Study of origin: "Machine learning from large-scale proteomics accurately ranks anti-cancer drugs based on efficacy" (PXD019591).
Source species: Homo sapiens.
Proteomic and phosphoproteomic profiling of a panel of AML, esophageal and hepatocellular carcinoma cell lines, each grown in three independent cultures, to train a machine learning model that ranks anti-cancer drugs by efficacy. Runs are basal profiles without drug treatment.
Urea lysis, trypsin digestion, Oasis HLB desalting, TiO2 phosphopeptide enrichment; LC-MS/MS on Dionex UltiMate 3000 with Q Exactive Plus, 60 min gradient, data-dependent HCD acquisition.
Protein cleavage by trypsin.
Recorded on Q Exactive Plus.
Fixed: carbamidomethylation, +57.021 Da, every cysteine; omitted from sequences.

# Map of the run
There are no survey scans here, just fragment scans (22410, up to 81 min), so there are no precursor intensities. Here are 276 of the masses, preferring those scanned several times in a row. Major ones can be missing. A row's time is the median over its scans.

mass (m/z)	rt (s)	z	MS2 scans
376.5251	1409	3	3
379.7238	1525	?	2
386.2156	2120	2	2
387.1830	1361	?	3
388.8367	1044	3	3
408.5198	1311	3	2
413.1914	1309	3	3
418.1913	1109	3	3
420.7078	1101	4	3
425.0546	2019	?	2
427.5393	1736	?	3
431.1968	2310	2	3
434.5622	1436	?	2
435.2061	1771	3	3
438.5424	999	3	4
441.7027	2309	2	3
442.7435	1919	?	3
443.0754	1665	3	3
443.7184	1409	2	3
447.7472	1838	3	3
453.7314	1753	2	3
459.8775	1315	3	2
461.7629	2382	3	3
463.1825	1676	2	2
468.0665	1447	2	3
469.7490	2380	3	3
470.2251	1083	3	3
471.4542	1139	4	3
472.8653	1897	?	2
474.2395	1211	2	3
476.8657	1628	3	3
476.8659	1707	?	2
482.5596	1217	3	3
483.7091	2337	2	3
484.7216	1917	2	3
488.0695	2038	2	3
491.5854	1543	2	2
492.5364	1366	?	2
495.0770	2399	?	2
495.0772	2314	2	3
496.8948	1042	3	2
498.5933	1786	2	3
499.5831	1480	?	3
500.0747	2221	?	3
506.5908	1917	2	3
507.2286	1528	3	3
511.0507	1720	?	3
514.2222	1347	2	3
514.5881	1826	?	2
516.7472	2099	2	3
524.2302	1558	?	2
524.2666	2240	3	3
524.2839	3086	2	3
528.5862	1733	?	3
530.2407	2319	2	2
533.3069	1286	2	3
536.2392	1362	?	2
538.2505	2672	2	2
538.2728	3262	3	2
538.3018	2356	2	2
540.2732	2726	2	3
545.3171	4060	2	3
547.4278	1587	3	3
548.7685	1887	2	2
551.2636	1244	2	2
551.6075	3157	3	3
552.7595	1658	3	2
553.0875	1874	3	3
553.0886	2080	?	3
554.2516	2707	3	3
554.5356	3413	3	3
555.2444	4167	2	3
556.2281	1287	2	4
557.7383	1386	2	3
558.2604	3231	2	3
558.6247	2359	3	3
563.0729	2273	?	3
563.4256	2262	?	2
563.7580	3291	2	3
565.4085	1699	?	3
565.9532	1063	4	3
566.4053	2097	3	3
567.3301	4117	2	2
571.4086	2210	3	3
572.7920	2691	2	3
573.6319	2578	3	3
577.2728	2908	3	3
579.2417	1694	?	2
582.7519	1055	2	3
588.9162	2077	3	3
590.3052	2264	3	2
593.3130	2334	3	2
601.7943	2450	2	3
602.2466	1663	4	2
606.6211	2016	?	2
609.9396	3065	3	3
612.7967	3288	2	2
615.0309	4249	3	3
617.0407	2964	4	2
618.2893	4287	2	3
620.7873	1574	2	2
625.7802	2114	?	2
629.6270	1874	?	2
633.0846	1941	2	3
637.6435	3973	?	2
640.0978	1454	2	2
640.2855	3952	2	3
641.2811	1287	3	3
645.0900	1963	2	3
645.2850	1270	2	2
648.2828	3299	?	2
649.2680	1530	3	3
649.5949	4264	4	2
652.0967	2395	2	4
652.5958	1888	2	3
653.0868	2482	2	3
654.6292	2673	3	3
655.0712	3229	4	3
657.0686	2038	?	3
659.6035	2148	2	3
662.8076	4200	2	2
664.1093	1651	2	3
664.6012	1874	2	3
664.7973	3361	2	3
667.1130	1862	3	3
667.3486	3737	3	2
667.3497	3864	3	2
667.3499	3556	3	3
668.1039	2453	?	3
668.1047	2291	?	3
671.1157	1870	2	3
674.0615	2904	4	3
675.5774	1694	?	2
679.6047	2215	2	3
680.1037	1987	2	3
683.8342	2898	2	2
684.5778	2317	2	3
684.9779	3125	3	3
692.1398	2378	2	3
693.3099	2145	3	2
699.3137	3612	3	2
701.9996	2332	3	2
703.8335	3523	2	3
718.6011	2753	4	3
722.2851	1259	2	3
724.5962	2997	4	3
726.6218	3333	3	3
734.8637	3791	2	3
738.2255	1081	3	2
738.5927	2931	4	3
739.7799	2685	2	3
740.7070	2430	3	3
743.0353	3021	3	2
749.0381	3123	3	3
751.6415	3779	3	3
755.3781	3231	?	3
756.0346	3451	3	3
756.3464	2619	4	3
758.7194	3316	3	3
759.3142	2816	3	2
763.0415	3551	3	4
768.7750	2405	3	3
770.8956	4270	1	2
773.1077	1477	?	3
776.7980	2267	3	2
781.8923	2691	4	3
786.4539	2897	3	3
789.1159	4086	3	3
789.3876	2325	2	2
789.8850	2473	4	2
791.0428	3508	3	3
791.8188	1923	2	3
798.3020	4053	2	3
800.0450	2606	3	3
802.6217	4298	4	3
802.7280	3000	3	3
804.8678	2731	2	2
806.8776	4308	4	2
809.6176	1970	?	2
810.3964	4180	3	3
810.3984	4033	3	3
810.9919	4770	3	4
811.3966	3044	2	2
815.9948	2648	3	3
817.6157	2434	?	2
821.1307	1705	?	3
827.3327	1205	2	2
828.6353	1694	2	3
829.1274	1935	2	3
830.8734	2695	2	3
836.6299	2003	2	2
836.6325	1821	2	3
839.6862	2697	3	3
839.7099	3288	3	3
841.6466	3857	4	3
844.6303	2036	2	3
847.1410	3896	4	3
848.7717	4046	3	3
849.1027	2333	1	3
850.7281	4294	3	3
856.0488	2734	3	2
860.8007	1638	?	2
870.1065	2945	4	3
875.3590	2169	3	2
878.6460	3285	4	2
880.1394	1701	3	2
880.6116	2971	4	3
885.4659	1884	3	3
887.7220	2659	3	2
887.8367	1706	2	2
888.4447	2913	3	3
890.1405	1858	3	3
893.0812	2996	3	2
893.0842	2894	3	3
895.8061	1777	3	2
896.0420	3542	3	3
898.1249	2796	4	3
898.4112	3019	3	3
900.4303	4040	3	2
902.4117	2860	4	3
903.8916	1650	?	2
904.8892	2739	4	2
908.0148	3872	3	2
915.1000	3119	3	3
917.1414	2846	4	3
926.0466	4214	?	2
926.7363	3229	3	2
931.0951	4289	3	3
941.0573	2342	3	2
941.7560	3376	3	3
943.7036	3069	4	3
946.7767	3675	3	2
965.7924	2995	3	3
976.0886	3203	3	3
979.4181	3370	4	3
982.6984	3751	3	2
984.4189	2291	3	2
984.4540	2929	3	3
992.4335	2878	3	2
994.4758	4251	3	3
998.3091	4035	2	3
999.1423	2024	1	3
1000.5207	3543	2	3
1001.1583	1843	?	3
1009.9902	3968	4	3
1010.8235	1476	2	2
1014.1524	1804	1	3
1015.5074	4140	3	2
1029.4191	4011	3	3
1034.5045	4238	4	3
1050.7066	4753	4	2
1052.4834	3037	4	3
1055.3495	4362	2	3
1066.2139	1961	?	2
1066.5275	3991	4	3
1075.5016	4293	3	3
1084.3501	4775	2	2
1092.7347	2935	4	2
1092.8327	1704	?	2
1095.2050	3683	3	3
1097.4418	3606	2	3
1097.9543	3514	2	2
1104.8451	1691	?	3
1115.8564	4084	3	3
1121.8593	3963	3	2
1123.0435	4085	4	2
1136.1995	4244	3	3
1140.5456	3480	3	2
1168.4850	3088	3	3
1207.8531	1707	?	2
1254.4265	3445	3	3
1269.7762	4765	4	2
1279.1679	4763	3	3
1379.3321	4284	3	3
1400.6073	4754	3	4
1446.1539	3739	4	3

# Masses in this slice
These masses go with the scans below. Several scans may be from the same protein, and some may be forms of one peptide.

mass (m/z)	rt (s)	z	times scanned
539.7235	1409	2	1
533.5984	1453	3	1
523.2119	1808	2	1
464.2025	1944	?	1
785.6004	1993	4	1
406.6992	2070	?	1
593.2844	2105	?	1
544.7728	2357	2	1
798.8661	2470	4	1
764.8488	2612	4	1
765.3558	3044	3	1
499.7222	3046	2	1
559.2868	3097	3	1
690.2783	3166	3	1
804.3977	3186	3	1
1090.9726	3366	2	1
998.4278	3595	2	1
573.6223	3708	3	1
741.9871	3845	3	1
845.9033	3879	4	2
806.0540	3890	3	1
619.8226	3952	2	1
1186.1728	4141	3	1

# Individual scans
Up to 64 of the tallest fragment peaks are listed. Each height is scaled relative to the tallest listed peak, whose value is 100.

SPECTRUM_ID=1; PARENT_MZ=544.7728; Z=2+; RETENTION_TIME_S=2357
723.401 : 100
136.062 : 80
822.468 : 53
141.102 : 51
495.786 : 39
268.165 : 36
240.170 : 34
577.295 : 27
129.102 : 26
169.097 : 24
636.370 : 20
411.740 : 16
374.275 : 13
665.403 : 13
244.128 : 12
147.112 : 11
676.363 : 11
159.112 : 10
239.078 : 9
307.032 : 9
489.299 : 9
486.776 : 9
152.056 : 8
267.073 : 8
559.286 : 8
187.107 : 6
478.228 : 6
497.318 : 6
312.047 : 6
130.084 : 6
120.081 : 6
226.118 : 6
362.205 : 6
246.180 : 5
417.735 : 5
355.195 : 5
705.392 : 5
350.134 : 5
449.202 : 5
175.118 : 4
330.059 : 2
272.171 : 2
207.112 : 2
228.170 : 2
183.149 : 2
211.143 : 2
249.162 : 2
Candidate: S[Phospho]VVSFDKVK, probability 0.99
Protein: Scaffold attachment factor B1 (SAFB, Q15424)
Labelled peaks: {"120.08": "imm. F", "129.10": "y1-H2O", "130.08": "y1-NH3", "147.11": "y1", "159.11": "int VS-CO", "169.10": "b2-H3PO4", "187.11": "int VS", "228.17": "y2-H2O", "239.08": "a2", "244.13": "int DK", "246.18": "y2", "267.07": "b2", "268.17": "b3-H3PO4", "350.13": "int SFD", "355.20": "b4-H3PO4", "362.21": "y6(2+)", "374.28": "y3", "411.74": "y7(2+)", "449.20": "int VSFD", "478.23": "int SFDK", "489.30": "y4", "495.79": "precursor-H3PO4(2+)", "636.37": "y5", "705.39": "y6-H2O", "723.40": "y6", "822.47": "y7"}

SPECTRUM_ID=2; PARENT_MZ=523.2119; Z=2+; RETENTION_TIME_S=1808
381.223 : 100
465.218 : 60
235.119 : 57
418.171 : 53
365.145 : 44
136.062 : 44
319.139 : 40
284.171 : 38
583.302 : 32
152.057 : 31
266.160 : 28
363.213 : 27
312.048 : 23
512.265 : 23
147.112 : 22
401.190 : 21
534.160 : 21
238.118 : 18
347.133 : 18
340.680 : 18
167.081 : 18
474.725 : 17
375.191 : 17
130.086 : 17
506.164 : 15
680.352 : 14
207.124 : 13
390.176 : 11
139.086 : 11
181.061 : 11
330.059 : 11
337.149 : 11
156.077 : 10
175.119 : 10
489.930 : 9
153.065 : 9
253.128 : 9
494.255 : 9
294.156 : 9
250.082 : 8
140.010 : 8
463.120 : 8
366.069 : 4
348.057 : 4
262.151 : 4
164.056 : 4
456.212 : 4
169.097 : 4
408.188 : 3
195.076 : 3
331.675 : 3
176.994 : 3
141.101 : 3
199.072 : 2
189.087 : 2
Candidate: [Gln->pyro-Glu]-QSS[Phospho]PAMPHK, probability 0.98
Protein: TRAF2 and NCK-interacting protein kinase (TNIK, Q9UKE5)
Labelled peaks: {"130.09": "y1-NH3", "147.11": "y1", "181.06": "b2-H2O", "199.07": "b2", "266.16": "y2-H2O", "284.17": "y2", "340.68": "y6(2+)", "348.06": "b3-H2O", "363.21": "y3-H2O", "365.15": "b4-H3PO4", "366.07": "b3", "375.19": "y7-H3PO4(2+)", "381.22": "y3", "463.12": "b4", "494.26": "y4-H2O", "506.16": "a5", "512.27": "y4", "534.16": "b5", "583.30": "y5", "680.35": "y6"}

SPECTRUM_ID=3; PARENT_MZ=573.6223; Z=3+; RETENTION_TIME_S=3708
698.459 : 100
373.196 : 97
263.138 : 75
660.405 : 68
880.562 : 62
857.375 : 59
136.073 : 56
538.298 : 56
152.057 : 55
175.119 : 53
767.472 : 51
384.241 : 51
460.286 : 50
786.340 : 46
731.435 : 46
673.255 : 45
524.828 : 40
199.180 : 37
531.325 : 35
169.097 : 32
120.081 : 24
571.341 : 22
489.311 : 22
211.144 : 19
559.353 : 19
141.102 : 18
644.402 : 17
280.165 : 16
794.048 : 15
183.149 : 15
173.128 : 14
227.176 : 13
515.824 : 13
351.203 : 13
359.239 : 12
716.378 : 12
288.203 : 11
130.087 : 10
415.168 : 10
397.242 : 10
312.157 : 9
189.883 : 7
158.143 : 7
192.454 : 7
Candidate: [Carbamyl]-FSHEEIAMATVTALR, probability 0.80 or anything else, probability 0.20
Protein: Fructose-bisphosphate aldolase A (ALDOA, P04075), if the peptide is right
Labelled peaks: {"120.08": "imm. F", "175.12": "y1", "288.20": "y2", "359.24": "y3", "415.17": "b3", "460.29": "y4", "559.35": "y5", "660.41": "y6", "673.26": "b5", "731.44": "y7", "786.34": "b6", "857.38": "b7"}

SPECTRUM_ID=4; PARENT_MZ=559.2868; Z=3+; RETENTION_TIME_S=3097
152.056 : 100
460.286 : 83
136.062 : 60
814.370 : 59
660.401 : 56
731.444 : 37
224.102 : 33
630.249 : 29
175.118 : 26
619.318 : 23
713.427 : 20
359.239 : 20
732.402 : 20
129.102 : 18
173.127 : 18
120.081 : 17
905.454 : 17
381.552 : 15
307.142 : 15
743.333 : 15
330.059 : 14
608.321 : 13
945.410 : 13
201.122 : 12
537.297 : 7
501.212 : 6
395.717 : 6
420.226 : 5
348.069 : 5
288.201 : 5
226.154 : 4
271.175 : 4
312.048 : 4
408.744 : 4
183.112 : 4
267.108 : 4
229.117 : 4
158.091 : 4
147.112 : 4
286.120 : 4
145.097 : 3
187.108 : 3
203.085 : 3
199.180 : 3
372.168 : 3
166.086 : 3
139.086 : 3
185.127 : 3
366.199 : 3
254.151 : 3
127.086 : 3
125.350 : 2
Candidate: FSHEEIAMATVTALR, probability 0.99
Protein: Fructose-bisphosphate aldolase A (ALDOA, P04075)
Labelled peaks: {"120.08": "imm. F", "158.09": "y1-NH3", "173.13": "int TV-CO", "175.12": "y1", "183.11": "int TV-H2O", "185.13": "int IA", "201.12": "int TV", "203.09": "int AM", "267.11": "int HE", "271.18": "y2-NH3", "288.20": "y2", "359.24": "y3", "372.17": "b3", "460.29": "y4", "501.21": "b4", "630.25": "b5", "660.40": "y6", "713.43": "y7-H2O", "731.44": "y7", "743.33": "b6", "814.37": "b7", "945.41": "b8"}

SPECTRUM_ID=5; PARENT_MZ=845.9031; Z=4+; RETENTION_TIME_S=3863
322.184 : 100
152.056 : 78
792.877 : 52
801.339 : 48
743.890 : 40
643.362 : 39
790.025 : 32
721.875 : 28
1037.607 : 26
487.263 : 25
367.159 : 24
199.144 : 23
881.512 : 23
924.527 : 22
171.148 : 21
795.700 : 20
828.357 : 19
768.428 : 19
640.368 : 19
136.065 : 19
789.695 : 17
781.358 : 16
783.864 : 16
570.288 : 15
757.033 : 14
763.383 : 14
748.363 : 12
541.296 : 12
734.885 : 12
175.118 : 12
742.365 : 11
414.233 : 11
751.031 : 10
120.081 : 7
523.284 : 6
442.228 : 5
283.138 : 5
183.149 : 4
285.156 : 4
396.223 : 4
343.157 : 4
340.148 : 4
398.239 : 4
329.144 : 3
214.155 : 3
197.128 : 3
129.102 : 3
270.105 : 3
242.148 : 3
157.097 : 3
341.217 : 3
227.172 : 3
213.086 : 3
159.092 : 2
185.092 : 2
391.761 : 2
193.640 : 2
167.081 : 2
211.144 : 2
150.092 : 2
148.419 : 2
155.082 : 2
Candidate: no peptide assigned

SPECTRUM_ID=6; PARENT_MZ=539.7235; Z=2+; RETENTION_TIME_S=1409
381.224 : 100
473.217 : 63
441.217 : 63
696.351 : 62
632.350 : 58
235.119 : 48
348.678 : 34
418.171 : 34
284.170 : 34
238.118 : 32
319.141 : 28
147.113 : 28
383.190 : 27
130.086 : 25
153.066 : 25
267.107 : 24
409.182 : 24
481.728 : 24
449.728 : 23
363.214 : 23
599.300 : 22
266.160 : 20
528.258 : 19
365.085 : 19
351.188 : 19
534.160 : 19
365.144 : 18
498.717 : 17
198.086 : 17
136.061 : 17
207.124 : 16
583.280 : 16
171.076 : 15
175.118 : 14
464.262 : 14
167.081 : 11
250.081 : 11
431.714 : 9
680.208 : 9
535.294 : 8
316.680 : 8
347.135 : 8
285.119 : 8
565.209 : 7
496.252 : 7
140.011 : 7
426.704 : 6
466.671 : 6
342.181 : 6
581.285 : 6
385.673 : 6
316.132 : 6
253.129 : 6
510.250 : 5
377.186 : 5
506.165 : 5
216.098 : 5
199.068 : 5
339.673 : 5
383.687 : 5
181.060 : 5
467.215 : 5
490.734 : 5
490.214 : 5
Against scan 2, this peptide measures about 33.02 Da heavier. The peaks in common include scan 2's y1, y2 and y3.
Candidate: QSS[Phospho]PAM[Oxidation]PHK, probability 0.99
Protein: TRAF2 and NCK-interacting protein kinase (TNIK, Q9UKE5)
Labelled peaks: {"130.09": "y1-NH3", "147.11": "y1", "198.09": "b2-H2O", "199.07": "b2-NH3", "216.10": "b2", "266.16": "y2-H2O", "284.17": "y2", "285.12": "b3-H3PO4", "316.13": "int PAM[Oxidation]", "316.68": "y6-CH4SO(2+)", "348.68": "y6(2+)", "363.21": "y3-H2O", "365.09": "b3-H2O", "381.22": "y3", "383.19": "y7-H3PO4(2+)", "426.70": "y8-H3PO4(2+)", "464.26": "y4-CH4SO", "466.67": "b8(2+)", "490.73": "precursor-H3PO4(2+)", "510.25": "y4-H2O", "528.26": "y4", "534.16": "b5-NH3", "535.29": "y5-CH4SO", "599.30": "y5", "632.35": "y6-CH4SO", "680.21": "b6-H2O", "696.35": "y6"}

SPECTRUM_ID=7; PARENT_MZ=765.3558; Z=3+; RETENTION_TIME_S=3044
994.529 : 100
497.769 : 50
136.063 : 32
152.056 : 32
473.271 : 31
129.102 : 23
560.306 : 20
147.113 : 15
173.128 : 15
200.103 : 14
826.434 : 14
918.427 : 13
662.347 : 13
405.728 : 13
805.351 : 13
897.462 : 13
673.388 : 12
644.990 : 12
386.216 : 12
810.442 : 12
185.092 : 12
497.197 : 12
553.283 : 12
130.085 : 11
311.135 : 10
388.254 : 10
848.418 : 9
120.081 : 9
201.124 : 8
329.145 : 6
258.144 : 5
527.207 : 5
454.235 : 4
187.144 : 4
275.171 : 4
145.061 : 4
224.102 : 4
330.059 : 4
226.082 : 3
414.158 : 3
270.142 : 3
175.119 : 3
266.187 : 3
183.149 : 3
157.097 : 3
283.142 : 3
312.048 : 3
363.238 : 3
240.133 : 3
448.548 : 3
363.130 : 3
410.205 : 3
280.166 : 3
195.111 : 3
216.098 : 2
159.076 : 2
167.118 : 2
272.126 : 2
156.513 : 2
Candidate: SGT[Phospho]TSESGALSLEPSHIGDLQK, probability 0.40 or SGTT[Phospho]SESGALSLEPSHIGDLQK, probability 0.30 or SGTTS[Phospho]ESGALSLEPSHIGDLQK, probability 0.20 or S[Phospho]GTTSESGALSLEPSHIGDLQK, probability 0.05
The site of the modification is ambiguous.
Protein: FMR1-interacting protein NUFIP2 (NUFIP2, Q7Z417)
Labelled peaks (top candidate): {"129.10": "y1-H2O", "130.09": "y1-NH3", "145.06": "b2", "147.11": "y1", "157.10": "int PS-CO", "173.13": "int LS-CO", "185.09": "int PS", "201.12": "int LS", "216.10": "int SGA", "258.14": "y2-NH3", "275.17": "y2", "329.15": "b4-H3PO4", "388.25": "y3", "405.73": "y7(2+)", "497.77": "y9(2+)", "553.28": "y10-H2O(2+)", "560.31": "y5", "662.35": "y12(2+)", "673.39": "y6", "810.44": "y7", "826.43": "y16(2+)", "994.53": "y9"}

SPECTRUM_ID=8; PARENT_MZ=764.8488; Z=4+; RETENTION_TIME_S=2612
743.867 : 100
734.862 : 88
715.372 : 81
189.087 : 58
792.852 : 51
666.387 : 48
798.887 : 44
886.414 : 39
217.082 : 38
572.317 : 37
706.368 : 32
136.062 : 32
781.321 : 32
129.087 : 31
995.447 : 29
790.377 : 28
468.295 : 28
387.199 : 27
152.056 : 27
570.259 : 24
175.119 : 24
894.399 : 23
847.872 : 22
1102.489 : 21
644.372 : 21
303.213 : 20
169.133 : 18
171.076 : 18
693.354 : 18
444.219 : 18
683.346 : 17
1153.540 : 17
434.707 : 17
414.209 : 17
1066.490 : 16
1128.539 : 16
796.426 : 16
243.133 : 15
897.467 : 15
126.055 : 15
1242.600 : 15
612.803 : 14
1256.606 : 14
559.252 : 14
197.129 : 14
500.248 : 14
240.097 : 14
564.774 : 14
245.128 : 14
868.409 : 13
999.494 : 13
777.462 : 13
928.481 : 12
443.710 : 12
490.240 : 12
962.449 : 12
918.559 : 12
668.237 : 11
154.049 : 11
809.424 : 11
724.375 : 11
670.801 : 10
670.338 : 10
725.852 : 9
Candidate: SEPVKEESSELEQPFAQDTS[Phospho]SVGPDRK, probability 0.40 or SEPVKEESSELEQPFAQDTSS[Phospho]VGPDRK, probability 0.25 or SEPVKEESSELEQPFAQDT[Phospho]SSVGPDRK, probability 0.20
The site of the modification is ambiguous.
Protein: Scaffold attachment factor B1 (SAFB, Q15424) (or a close relative)
Labelled peaks (top candidate): {"189.09": "a2", "217.08": "b2", "303.21": "y2", "434.71": "b8-H2O(2+)", "443.71": "b8(2+)", "559.25": "int PFAQD", "572.32": "y5", "670.34": "b6", "670.80": "y12(2+)", "743.87": "y14-H3PO4(2+)", "792.85": "y14(2+)", "847.87": "y15-H2O(2+)", "868.41": "b8-H2O", "886.41": "b8", "928.48": "y9-H3PO4", "1066.49": "b19(2+)", "1102.49": "b10", "1242.60": "y12-H3PO4"}

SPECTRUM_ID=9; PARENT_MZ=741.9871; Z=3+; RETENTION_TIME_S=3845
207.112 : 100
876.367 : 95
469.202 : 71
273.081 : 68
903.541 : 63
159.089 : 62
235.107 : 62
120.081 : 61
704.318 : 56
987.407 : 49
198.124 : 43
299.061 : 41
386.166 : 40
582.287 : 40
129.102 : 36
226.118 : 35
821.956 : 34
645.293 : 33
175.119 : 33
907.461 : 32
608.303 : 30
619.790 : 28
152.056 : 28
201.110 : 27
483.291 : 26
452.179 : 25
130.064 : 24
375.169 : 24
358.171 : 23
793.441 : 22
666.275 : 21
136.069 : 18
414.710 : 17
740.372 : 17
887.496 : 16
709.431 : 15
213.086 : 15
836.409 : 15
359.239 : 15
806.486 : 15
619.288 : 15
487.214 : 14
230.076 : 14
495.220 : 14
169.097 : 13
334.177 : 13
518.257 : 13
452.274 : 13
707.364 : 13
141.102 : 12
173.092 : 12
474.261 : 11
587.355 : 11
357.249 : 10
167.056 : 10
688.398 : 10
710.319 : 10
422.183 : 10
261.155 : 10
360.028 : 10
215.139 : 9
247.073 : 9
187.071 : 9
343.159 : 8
Candidate: [Carbamyl]-DNLTLWTSDMQGDGEEQNK, probability 0.40 or anything else, probability 0.60
Protein: 14-3-3 protein epsilon (YWHAE, P62258), if the peptide is right
Labelled peaks: {"129.10": "y1-H2O", "230.08": "int GDG", "261.16": "y2", "273.08": "b2", "358.17": "a3", "386.17": "b3", "469.20": "b4-H2O", "487.21": "b4", "518.26": "y4", "582.29": "b5-H2O", "704.32": "y6", "876.37": "y8", "987.41": "y9-NH3"}

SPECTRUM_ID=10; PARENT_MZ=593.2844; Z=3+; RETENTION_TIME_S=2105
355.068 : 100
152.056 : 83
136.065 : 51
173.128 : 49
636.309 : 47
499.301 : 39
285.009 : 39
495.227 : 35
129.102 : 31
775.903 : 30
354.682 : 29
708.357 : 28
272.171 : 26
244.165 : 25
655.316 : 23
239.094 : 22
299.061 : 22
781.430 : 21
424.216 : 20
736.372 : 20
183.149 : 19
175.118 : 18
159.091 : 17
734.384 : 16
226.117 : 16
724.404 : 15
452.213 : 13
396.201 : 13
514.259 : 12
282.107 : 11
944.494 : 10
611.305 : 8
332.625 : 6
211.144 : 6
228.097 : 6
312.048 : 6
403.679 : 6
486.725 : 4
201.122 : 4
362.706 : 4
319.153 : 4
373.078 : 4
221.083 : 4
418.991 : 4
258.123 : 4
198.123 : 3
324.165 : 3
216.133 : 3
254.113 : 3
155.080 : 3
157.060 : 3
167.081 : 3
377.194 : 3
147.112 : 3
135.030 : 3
Candidate: APS[Phospho]RQDVYGPQPQVR, probability 0.85 or anything else, probability 0.15
Protein: Catenin delta-1 (CTNND1, O60716)
Labelled peaks: {"175.12": "y1", "319.15": "b6-H3PO4(2+)", "362.71": "y6(2+)", "499.30": "y4", "724.40": "y6", "736.37": "b7-H3PO4", "781.43": "y7", "944.49": "y8"}

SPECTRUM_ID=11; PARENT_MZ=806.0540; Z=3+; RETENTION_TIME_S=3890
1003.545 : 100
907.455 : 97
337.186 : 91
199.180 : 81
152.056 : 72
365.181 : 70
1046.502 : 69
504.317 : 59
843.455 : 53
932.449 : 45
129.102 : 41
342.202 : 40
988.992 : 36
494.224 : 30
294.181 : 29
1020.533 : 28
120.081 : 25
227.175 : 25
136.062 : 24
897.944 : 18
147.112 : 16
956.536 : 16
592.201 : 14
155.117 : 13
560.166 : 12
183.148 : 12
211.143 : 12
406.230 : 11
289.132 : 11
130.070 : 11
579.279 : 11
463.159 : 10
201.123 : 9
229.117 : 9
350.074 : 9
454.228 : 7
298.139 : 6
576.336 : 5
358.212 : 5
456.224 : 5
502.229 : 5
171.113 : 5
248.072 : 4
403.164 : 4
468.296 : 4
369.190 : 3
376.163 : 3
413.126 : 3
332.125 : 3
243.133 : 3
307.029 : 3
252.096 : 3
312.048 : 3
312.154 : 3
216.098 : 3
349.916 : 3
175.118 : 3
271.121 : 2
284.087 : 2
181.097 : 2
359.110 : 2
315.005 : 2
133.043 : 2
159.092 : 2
Candidate: LLDLS[Phospho]WTESCKPTATEPLFK, probability 0.75 or LLDLSWTES[Phospho]CKPTATEPLFK, probability 0.10 or anything else, probability 0.15
The site of the modification is ambiguous.
Protein: Protein mono-ADP-ribosyltransferase PARP4 (PARP4, Q9UKK3)
Labelled peaks (top candidate): {"120.08": "imm. F", "129.10": "y1-H2O", "133.04": "imm. C(cam)", "147.11": "y1", "159.09": "imm. W", "183.15": "int PL-CO", "199.18": "a2", "201.12": "int LD-CO", "211.14": "int PL", "227.18": "b2", "229.12": "int LD", "248.07": "int SC", "289.13": "int CK", "294.18": "y2", "342.20": "b3", "358.21": "int PLF", "376.16": "int SCK", "504.32": "y4", "897.94": "y15(2+)", "932.45": "y16-H3PO4(2+)", "988.99": "y17-H3PO4(2+)", "1003.55": "y9", "1046.50": "y18-H3PO4(2+)"}

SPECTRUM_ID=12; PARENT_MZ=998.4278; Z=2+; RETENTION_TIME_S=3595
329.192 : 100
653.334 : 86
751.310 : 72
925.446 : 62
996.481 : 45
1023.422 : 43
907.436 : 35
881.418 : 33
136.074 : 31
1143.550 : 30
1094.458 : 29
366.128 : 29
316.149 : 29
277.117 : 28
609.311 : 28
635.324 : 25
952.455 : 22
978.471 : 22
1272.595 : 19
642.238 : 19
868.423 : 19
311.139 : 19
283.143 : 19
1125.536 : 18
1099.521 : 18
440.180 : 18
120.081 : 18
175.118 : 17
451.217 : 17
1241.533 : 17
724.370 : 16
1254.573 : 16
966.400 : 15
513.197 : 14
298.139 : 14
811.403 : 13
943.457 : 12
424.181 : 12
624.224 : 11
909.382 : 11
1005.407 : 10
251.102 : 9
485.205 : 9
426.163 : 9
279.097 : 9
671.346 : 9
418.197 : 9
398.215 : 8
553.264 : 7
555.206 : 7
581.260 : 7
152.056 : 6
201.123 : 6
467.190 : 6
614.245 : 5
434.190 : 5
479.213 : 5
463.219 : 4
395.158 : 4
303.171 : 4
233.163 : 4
Candidate: ISDYFEFAGGSAPGTS[Phospho]PGR, probability 0.98
Protein: Serine/threonine-protein kinase tousled-like 2 (TLK2, Q86UE8)
Labelled peaks: {"120.08": "imm. F", "136.07": "imm. Y", "175.12": "y1", "201.12": "b2", "251.10": "int DY-CO", "277.12": "int FE", "279.10": "int DY", "283.14": "int YF-CO", "298.14": "b3-H2O", "311.14": "int YF", "316.15": "b3", "329.19": "y3", "366.13": "int SDY", "398.22": "y4-H3PO4", "426.16": "int DYF", "440.18": "int YFE", "451.22": "a4", "479.21": "b4", "513.20": "int SDYF", "555.21": "int DYFE", "653.33": "y7-H3PO4", "724.37": "y8-H3PO4", "751.31": "y7", "811.40": "y9-H3PO4", "868.42": "y10-H3PO4", "909.38": "y9", "925.45": "y11-H3PO4", "966.40": "y10", "996.48": "y12-H3PO4", "1005.41": "y11-H2O", "1023.42": "y11", "1094.46": "y12", "1143.55": "y13-H3PO4", "1241.53": "y13", "1272.60": "y14-H3PO4"}

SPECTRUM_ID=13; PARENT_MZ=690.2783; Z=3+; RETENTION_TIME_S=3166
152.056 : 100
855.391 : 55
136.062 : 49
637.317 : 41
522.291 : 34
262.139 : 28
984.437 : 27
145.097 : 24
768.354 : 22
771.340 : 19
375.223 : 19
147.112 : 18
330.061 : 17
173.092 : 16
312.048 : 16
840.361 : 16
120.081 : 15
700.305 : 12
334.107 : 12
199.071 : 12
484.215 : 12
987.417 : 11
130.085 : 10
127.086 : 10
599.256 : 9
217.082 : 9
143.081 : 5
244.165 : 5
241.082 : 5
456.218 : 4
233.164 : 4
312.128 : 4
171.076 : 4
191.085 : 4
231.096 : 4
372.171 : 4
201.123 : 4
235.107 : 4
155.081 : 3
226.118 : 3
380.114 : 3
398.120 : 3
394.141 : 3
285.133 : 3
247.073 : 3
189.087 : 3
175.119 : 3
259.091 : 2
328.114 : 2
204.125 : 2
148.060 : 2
Candidate: ATSSHFS[Phospho]ASEESMDFLDK, probability 0.80 or ATSSHFSAS[Phospho]EESMDFLDK, probability 0.10
The site of the modification is ambiguous.
Protein: MYND-type zinc finger-containing chromatin reader ZMYND8 (ZMYND8, Q9ULU4)
Labelled peaks (top candidate): {"120.08": "imm. F", "130.09": "y1-NH3", "145.10": "a2", "147.11": "y1", "155.08": "b2-H2O", "171.08": "int TS-H2O", "173.09": "b2", "189.09": "int TS", "199.07": "int SE-H2O", "217.08": "int SE", "231.10": "int EE-CO", "241.08": "int EE-H2O", "247.07": "int MD", "259.09": "int EE", "262.14": "y2", "285.13": "int HF", "312.13": "int SSH", "334.11": "int SMD", "375.22": "y3", "394.14": "int MDF", "456.22": "a5", "484.22": "b5", "522.29": "y4", "637.32": "y5", "700.31": "b7-H3PO4", "768.35": "y6", "771.34": "b8-H3PO4", "855.39": "y7", "984.44": "y8", "987.42": "b10-H3PO4"}

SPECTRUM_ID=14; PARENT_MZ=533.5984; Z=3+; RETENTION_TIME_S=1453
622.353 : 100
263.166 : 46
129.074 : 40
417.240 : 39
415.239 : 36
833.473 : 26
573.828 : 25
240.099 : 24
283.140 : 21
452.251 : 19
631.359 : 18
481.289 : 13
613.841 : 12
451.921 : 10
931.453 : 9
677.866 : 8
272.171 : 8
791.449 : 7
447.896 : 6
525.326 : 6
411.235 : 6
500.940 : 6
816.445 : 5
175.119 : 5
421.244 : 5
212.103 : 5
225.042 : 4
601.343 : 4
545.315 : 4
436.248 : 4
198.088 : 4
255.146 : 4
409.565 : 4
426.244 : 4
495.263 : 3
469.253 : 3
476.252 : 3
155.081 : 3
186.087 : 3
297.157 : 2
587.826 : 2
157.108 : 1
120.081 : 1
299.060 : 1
Candidate: [Acetyl]-SQPGQKPAAS[Phospho]PRPR, probability 0.99
Protein: Isoform 5 of Calpastatin (CAST, P20810-5)
Labelled peaks: {"155.08": "int PG", "157.11": "y1-H2O", "175.12": "y1", "186.09": "int GQ", "240.10": "b2-H2O", "255.15": "y2-NH3", "263.17": "y4(2+)", "272.17": "y2", "283.14": "int QPG", "411.24": "int PGQK", "417.24": "y8-H3PO4(2+)", "447.90": "y12(3+)", "481.29": "y9-H3PO4(2+)", "500.94": "precursor-H3PO4(3+)", "525.33": "y4", "545.32": "y10-H3PO4(2+)", "573.83": "y11-H3PO4(2+)", "622.35": "y12-H3PO4(2+)", "833.47": "y8-H3PO4", "931.45": "y8"}

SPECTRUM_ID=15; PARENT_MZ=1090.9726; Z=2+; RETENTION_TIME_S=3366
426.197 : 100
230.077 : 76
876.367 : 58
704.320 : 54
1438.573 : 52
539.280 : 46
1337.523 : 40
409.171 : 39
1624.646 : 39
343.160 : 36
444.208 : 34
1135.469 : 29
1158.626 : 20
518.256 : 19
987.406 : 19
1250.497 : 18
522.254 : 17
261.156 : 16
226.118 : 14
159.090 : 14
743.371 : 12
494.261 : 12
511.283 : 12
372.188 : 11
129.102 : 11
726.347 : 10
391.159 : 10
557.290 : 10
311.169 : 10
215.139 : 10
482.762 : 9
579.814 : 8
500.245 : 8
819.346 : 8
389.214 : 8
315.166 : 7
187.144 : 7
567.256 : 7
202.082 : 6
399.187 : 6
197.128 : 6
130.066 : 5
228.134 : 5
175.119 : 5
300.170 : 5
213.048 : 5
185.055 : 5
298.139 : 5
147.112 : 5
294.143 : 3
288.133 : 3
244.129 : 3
Candidate: DNLTLWTSDMQGDGEEQNK, probability 0.99
Protein: 14-3-3 protein epsilon (YWHAE, P62258)
Labelled peaks: {"129.10": "y1-H2O", "147.11": "y1", "159.09": "imm. W", "187.14": "int LT-CO", "197.13": "int LT-H2O", "202.08": "a2", "213.05": "b2-NH3", "215.14": "int LT", "228.13": "int NL", "230.08": "b2", "244.13": "y2-NH3", "261.16": "y2", "288.13": "int WT", "300.17": "int LW", "315.17": "a3", "343.16": "b3", "372.19": "y3-NH3", "389.21": "y3", "426.20": "b4-H2O", "444.21": "b4", "500.25": "y4-H2O", "518.26": "y4", "539.28": "b5-H2O", "557.29": "b5", "704.32": "y6", "726.35": "b6-NH3", "743.37": "b6", "819.35": "y7", "876.37": "y8", "987.41": "y9-NH3", "1135.47": "y10", "1250.50": "y11", "1337.52": "y12", "1438.57": "y13", "1624.65": "y14"}

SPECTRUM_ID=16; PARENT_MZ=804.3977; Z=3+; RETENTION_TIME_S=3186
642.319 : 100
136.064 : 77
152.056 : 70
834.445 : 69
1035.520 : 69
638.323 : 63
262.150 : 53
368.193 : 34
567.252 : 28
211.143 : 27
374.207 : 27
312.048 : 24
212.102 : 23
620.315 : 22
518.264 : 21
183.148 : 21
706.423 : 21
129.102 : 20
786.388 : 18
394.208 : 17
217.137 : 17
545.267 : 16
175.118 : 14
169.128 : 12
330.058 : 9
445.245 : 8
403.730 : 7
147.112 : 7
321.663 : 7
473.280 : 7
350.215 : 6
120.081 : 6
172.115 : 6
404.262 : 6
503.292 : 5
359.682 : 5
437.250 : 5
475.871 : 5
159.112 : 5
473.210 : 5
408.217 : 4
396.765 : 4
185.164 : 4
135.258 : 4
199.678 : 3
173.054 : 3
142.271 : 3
Candidate: VLHSSNPVPLYAPNLS[Phospho]PPADSR, probability 0.90
Protein: Zinc finger protein 592 (ZNF592, Q92610)
Labelled peaks: {"175.12": "y1", "183.15": "int PL-CO", "185.16": "a2", "211.14": "int PL", "212.10": "int NP", "262.15": "y2", "321.66": "y6(2+)", "350.22": "b3", "359.68": "b7-NH3(2+)", "368.19": "b7(2+)", "374.21": "int PLY", "437.25": "b4", "445.25": "int PLYA", "518.26": "y10-H3PO4(2+)", "545.27": "y5", "567.25": "y10(2+)", "620.32": "b6-H2O", "638.32": "b6", "642.32": "y6", "834.45": "b8", "1035.52": "y10-H3PO4"}

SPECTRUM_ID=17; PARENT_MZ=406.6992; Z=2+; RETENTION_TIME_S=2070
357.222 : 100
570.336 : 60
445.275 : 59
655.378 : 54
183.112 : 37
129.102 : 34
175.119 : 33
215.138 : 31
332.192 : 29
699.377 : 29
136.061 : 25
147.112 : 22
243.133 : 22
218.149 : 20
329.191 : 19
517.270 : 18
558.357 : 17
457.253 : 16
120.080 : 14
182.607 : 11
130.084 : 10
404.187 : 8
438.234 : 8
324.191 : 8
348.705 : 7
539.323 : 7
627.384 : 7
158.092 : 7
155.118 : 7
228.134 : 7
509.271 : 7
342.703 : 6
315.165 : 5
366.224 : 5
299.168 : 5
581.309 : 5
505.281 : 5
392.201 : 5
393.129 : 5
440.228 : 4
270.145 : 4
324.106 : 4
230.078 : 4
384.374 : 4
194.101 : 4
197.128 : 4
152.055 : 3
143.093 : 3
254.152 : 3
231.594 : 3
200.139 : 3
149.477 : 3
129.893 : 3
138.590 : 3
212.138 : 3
Candidate: SS[Phospho]ILNAK, probability 0.45 or S[Phospho]SILNAK, probability 0.25 or S[Phospho]SLLNAK, probability 0.25
Protein: MORC family CW-type zinc finger protein 3 (MORC3, Q14149) (or a close relative)
Labelled peaks (top candidate): {"129.10": "y1-H2O", "130.08": "y1-NH3", "147.11": "y1", "200.14": "y2-H2O", "218.15": "y2", "270.15": "b3-H3PO4", "299.17": "int LNA", "315.17": "y3-NH3", "332.19": "y3", "445.28": "y4", "558.36": "y5", "627.38": "y6-H3PO4"}

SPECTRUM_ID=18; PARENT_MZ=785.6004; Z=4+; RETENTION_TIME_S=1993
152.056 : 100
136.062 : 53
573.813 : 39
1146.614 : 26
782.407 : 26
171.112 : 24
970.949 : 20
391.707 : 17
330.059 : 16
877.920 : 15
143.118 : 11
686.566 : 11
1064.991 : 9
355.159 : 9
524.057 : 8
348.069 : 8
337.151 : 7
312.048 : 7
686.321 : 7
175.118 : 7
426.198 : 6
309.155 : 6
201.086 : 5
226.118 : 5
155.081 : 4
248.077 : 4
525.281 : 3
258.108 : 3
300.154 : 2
Candidate: VAEPGAEATSSTGEES[Phospho]GSEHPPAVPMHNKR, probability 0.50 or VAEPGAEATSSTGEESGS[Phospho]EHPPAVPMHNKR, probability 0.40
The site of the modification is ambiguous.
Protein: Ribosomal RNA processing protein 1 homolog B (RRP1B, Q14684)
Labelled peaks (top candidate): {"143.12": "a2", "155.08": "int PG", "171.11": "b2", "175.12": "y1", "201.09": "int AE", "226.12": "int PGA", "258.11": "int GAE", "300.15": "b3", "355.16": "int AEPG", "391.71": "y6(2+)", "426.20": "int PGAEA", "525.28": "y9(2+)", "573.81": "y10(2+)", "782.41": "y6", "877.92": "y16-H3PO4(2+)", "970.95": "y18-H3PO4(2+)", "1064.99": "y20-H3PO4(2+)", "1146.61": "y10"}

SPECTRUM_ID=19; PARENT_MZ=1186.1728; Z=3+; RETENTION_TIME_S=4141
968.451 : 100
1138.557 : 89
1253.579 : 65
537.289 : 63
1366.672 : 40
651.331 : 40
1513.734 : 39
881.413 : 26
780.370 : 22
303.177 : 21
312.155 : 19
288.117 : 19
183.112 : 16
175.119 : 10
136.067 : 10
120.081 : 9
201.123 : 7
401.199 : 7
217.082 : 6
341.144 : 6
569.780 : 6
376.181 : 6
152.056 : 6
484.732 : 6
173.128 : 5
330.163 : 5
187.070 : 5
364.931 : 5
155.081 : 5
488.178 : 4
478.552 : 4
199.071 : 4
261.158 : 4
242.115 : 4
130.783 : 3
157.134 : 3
Candidate: LSEAACEDEDSAS[Phospho]EGLGELFLDGLSTENPHGAR, probability 0.45 or LSEAACEDEDS[Phospho]ASEGLGELFLDGLSTENPHGAR, probability 0.45
The site of the modification is ambiguous.
Protein: Tetratricopeptide repeat protein 4 (TTC4, O95801)
Labelled peaks (top candidate): {"120.08": "imm. F", "173.13": "a2", "175.12": "y1", "183.11": "b2-H2O", "187.07": "int EG", "199.07": "int SE-H2O", "201.12": "b2", "217.08": "int SE", "261.16": "int LF", "288.12": "int SEA", "303.18": "y3", "312.16": "b3-H2O", "330.16": "b3", "341.14": "int ENP", "401.20": "b4", "484.73": "y9(2+)", "537.29": "y5", "569.78": "y11(2+)", "651.33": "y6", "780.37": "y7", "881.41": "y8", "968.45": "y9", "1138.56": "y11", "1253.58": "y12", "1366.67": "y13", "1513.73": "y14"}

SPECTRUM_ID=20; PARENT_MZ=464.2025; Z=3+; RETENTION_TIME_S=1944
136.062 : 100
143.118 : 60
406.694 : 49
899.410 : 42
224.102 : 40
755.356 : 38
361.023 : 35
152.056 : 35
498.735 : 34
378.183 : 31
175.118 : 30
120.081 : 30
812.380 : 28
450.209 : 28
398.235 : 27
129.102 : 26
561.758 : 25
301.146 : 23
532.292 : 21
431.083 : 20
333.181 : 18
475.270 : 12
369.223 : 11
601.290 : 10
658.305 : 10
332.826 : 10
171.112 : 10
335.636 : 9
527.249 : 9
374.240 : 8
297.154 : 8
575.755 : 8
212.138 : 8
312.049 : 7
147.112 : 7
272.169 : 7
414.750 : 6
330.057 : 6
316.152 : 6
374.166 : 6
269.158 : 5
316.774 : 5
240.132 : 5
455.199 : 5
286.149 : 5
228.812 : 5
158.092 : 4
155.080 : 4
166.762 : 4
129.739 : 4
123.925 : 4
Candidate: GLS[Phospho]GPSGPGHMASR, probability 0.99
Protein: Scaffold attachment factor B2 (SAFB2, Q14151)
Labelled peaks: {"143.12": "a2", "155.08": "int GP", "158.09": "y1-NH3", "171.11": "b2", "175.12": "y1", "224.10": "y4-NH3(2+)", "240.13": "b3-H3PO4", "297.15": "b4-H3PO4", "301.15": "y5(2+)", "378.18": "y7(2+)", "406.69": "y8(2+)", "450.21": "y9(2+)", "498.74": "y10(2+)", "527.25": "y11(2+)", "561.76": "y12-H3PO4(2+)", "601.29": "y5", "658.31": "y6", "755.36": "y7", "812.38": "y8", "899.41": "y9"}

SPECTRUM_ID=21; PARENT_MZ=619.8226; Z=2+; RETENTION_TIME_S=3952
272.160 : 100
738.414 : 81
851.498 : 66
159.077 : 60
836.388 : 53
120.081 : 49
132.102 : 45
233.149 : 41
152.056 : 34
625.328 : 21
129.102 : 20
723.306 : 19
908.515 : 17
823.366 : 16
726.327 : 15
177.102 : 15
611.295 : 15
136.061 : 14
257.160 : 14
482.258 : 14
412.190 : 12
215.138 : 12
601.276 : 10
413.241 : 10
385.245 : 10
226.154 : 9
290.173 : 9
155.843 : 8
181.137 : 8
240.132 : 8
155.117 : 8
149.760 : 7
Candidate: KQS[Phospho]LGELIGTL, probability 0.99
Protein: Triosephosphate isomerase (TPI1, P60174)
Labelled peaks: {"132.10": "y1", "159.08": "int GT", "215.14": "y2-H2O", "233.15": "y2", "240.13": "b2-NH3", "257.16": "b2", "272.16": "y3-H2O", "290.17": "y3", "385.25": "y4-H2O", "413.24": "int LGEL", "625.33": "b6-H3PO4", "723.31": "b6", "738.41": "b7-H3PO4", "836.39": "b7", "851.50": "b8-H3PO4", "908.52": "b9-H3PO4"}

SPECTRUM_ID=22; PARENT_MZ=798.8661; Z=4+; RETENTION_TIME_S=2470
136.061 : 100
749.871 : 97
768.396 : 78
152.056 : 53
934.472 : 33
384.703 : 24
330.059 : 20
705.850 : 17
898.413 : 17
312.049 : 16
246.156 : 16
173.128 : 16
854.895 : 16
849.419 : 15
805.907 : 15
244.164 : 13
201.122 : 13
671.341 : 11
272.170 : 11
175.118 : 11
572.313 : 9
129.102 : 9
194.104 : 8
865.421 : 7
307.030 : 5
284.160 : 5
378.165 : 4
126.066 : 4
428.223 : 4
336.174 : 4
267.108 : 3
Candidate: ISLTSLHSASSNTSLSGHRGS[Phospho]PS[Phospho]PPQAEAR, probability 0.60 or ISLTSLHSASSNTSLS[Phospho]GHRGSPS[Phospho]PPQAEAR, probability 0.20 or anything else, probability 0.20
The site of the modification is ambiguous.
Protein: SH3KBP1-binding protein 1 (SHKBP1, Q8TBC3), if the peptide is right
Labelled peaks (top candidate): {"173.13": "a2", "175.12": "y1", "201.12": "b2", "246.16": "y2", "336.17": "y6(2+)", "384.70": "y7(2+)", "428.22": "y4-H2O", "671.34": "y6", "768.40": "y7", "854.90": "y16-H3PO4(2+)", "898.41": "y17-H3PO4(2+)", "934.47": "y9-H3PO4"}

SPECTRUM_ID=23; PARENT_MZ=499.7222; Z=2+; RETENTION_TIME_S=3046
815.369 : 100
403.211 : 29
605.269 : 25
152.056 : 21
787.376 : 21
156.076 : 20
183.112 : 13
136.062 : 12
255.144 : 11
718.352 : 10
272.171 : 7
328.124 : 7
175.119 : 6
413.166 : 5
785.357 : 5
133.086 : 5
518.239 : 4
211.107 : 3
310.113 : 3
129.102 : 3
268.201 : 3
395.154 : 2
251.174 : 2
Candidate: IS[Phospho]LSDMPR, probability 0.99
Protein: MYND-type zinc finger-containing chromatin reader ZMYND8 (ZMYND8, Q9ULU4)
Labelled peaks: {"175.12": "y1", "183.11": "b2-H3PO4", "255.14": "y2-NH3", "272.17": "y2", "403.21": "y3", "518.24": "y4", "605.27": "y5", "718.35": "y6", "787.38": "y7-H3PO4"}

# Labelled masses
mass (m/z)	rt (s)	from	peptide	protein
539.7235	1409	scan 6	QSS[Phospho]PAM[Oxidation]PHK	TNIK
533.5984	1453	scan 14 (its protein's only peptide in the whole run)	[Acetyl]-SQPGQKPAAS[Phospho]PRPR	CAST (rests on one peptide)
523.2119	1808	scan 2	[Gln->pyro-Glu]-QSS[Phospho]PAMPHK	TNIK
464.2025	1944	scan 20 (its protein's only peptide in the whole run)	GLS[Phospho]GPSGPGHMASR	SAFB2 (rests on one peptide)
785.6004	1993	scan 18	VAEPGAEATSSTGEES[Phospho]GSEHPPAVPMHNKR (site uncertain)	RRP1B
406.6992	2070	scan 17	SS[Phospho]ILNAK (site uncertain)	MORC3 (or a close relative)
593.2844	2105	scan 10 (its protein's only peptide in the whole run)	APS[Phospho]RQDVYGPQPQVR	CTNND1 (rests on one peptide)
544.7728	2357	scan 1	S[Phospho]VVSFDKVK	SAFB
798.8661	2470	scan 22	ISLTSLHSASSNTSLSGHRGS[Phospho]PS[Phospho]PPQAEAR (uncertain)	SHKBP1, if the peptide is right
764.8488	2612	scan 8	SEPVKEESSELEQPFAQDTS[Phospho]SVGPDRK (site uncertain)	SAFB (or a close relative)
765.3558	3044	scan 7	SGT[Phospho]TSESGALSLEPSHIGDLQK (site uncertain)	NUFIP2
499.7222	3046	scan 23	IS[Phospho]LSDMPR	ZMYND8
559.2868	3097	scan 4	FSHEEIAMATVTALR	ALDOA
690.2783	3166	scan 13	ATSSHFS[Phospho]ASEESMDFLDK (site uncertain)	ZMYND8
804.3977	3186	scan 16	VLHSSNPVPLYAPNLS[Phospho]PPADSR	ZNF592
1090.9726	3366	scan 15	DNLTLWTSDMQGDGEEQNK	YWHAE
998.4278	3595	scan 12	ISDYFEFAGGSAPGTS[Phospho]PGR	TLK2
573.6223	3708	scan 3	[Carbamyl]-FSHEEIAMATVTALR (uncertain)	ALDOA, if the peptide is right
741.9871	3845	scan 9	[Carbamyl]-DNLTLWTSDMQGDGEEQNK (only a guess)	YWHAE, if the peptide is right
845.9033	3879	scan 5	unassigned	-
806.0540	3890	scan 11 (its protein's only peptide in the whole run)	LLDLS[Phospho]WTESCKPTATEPLFK (site uncertain)	PARP4 (rests on one peptide)
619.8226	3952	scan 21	KQS[Phospho]LGELIGTL	TPI1
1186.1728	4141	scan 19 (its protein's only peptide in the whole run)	LSEAACEDEDSAS[Phospho]EGLGELFLDGLSTENPHGAR (site uncertain)	TTC4 (rests on one peptide)

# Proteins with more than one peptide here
- Scans 1 and 8: 2 peptides of Scaffold attachment factor B1 (SAFB, Q15424). These scans cover residues 227-253 and 601-609 of its 915 residues. 1 of the peptides could also come from a close relative.
- Scans 13 and 23: 2 peptides of MYND-type zinc finger-containing chromatin reader ZMYND8 (ZMYND8, Q9ULU4). These scans cover residues 424-431 and 454-471 of its 1186 residues.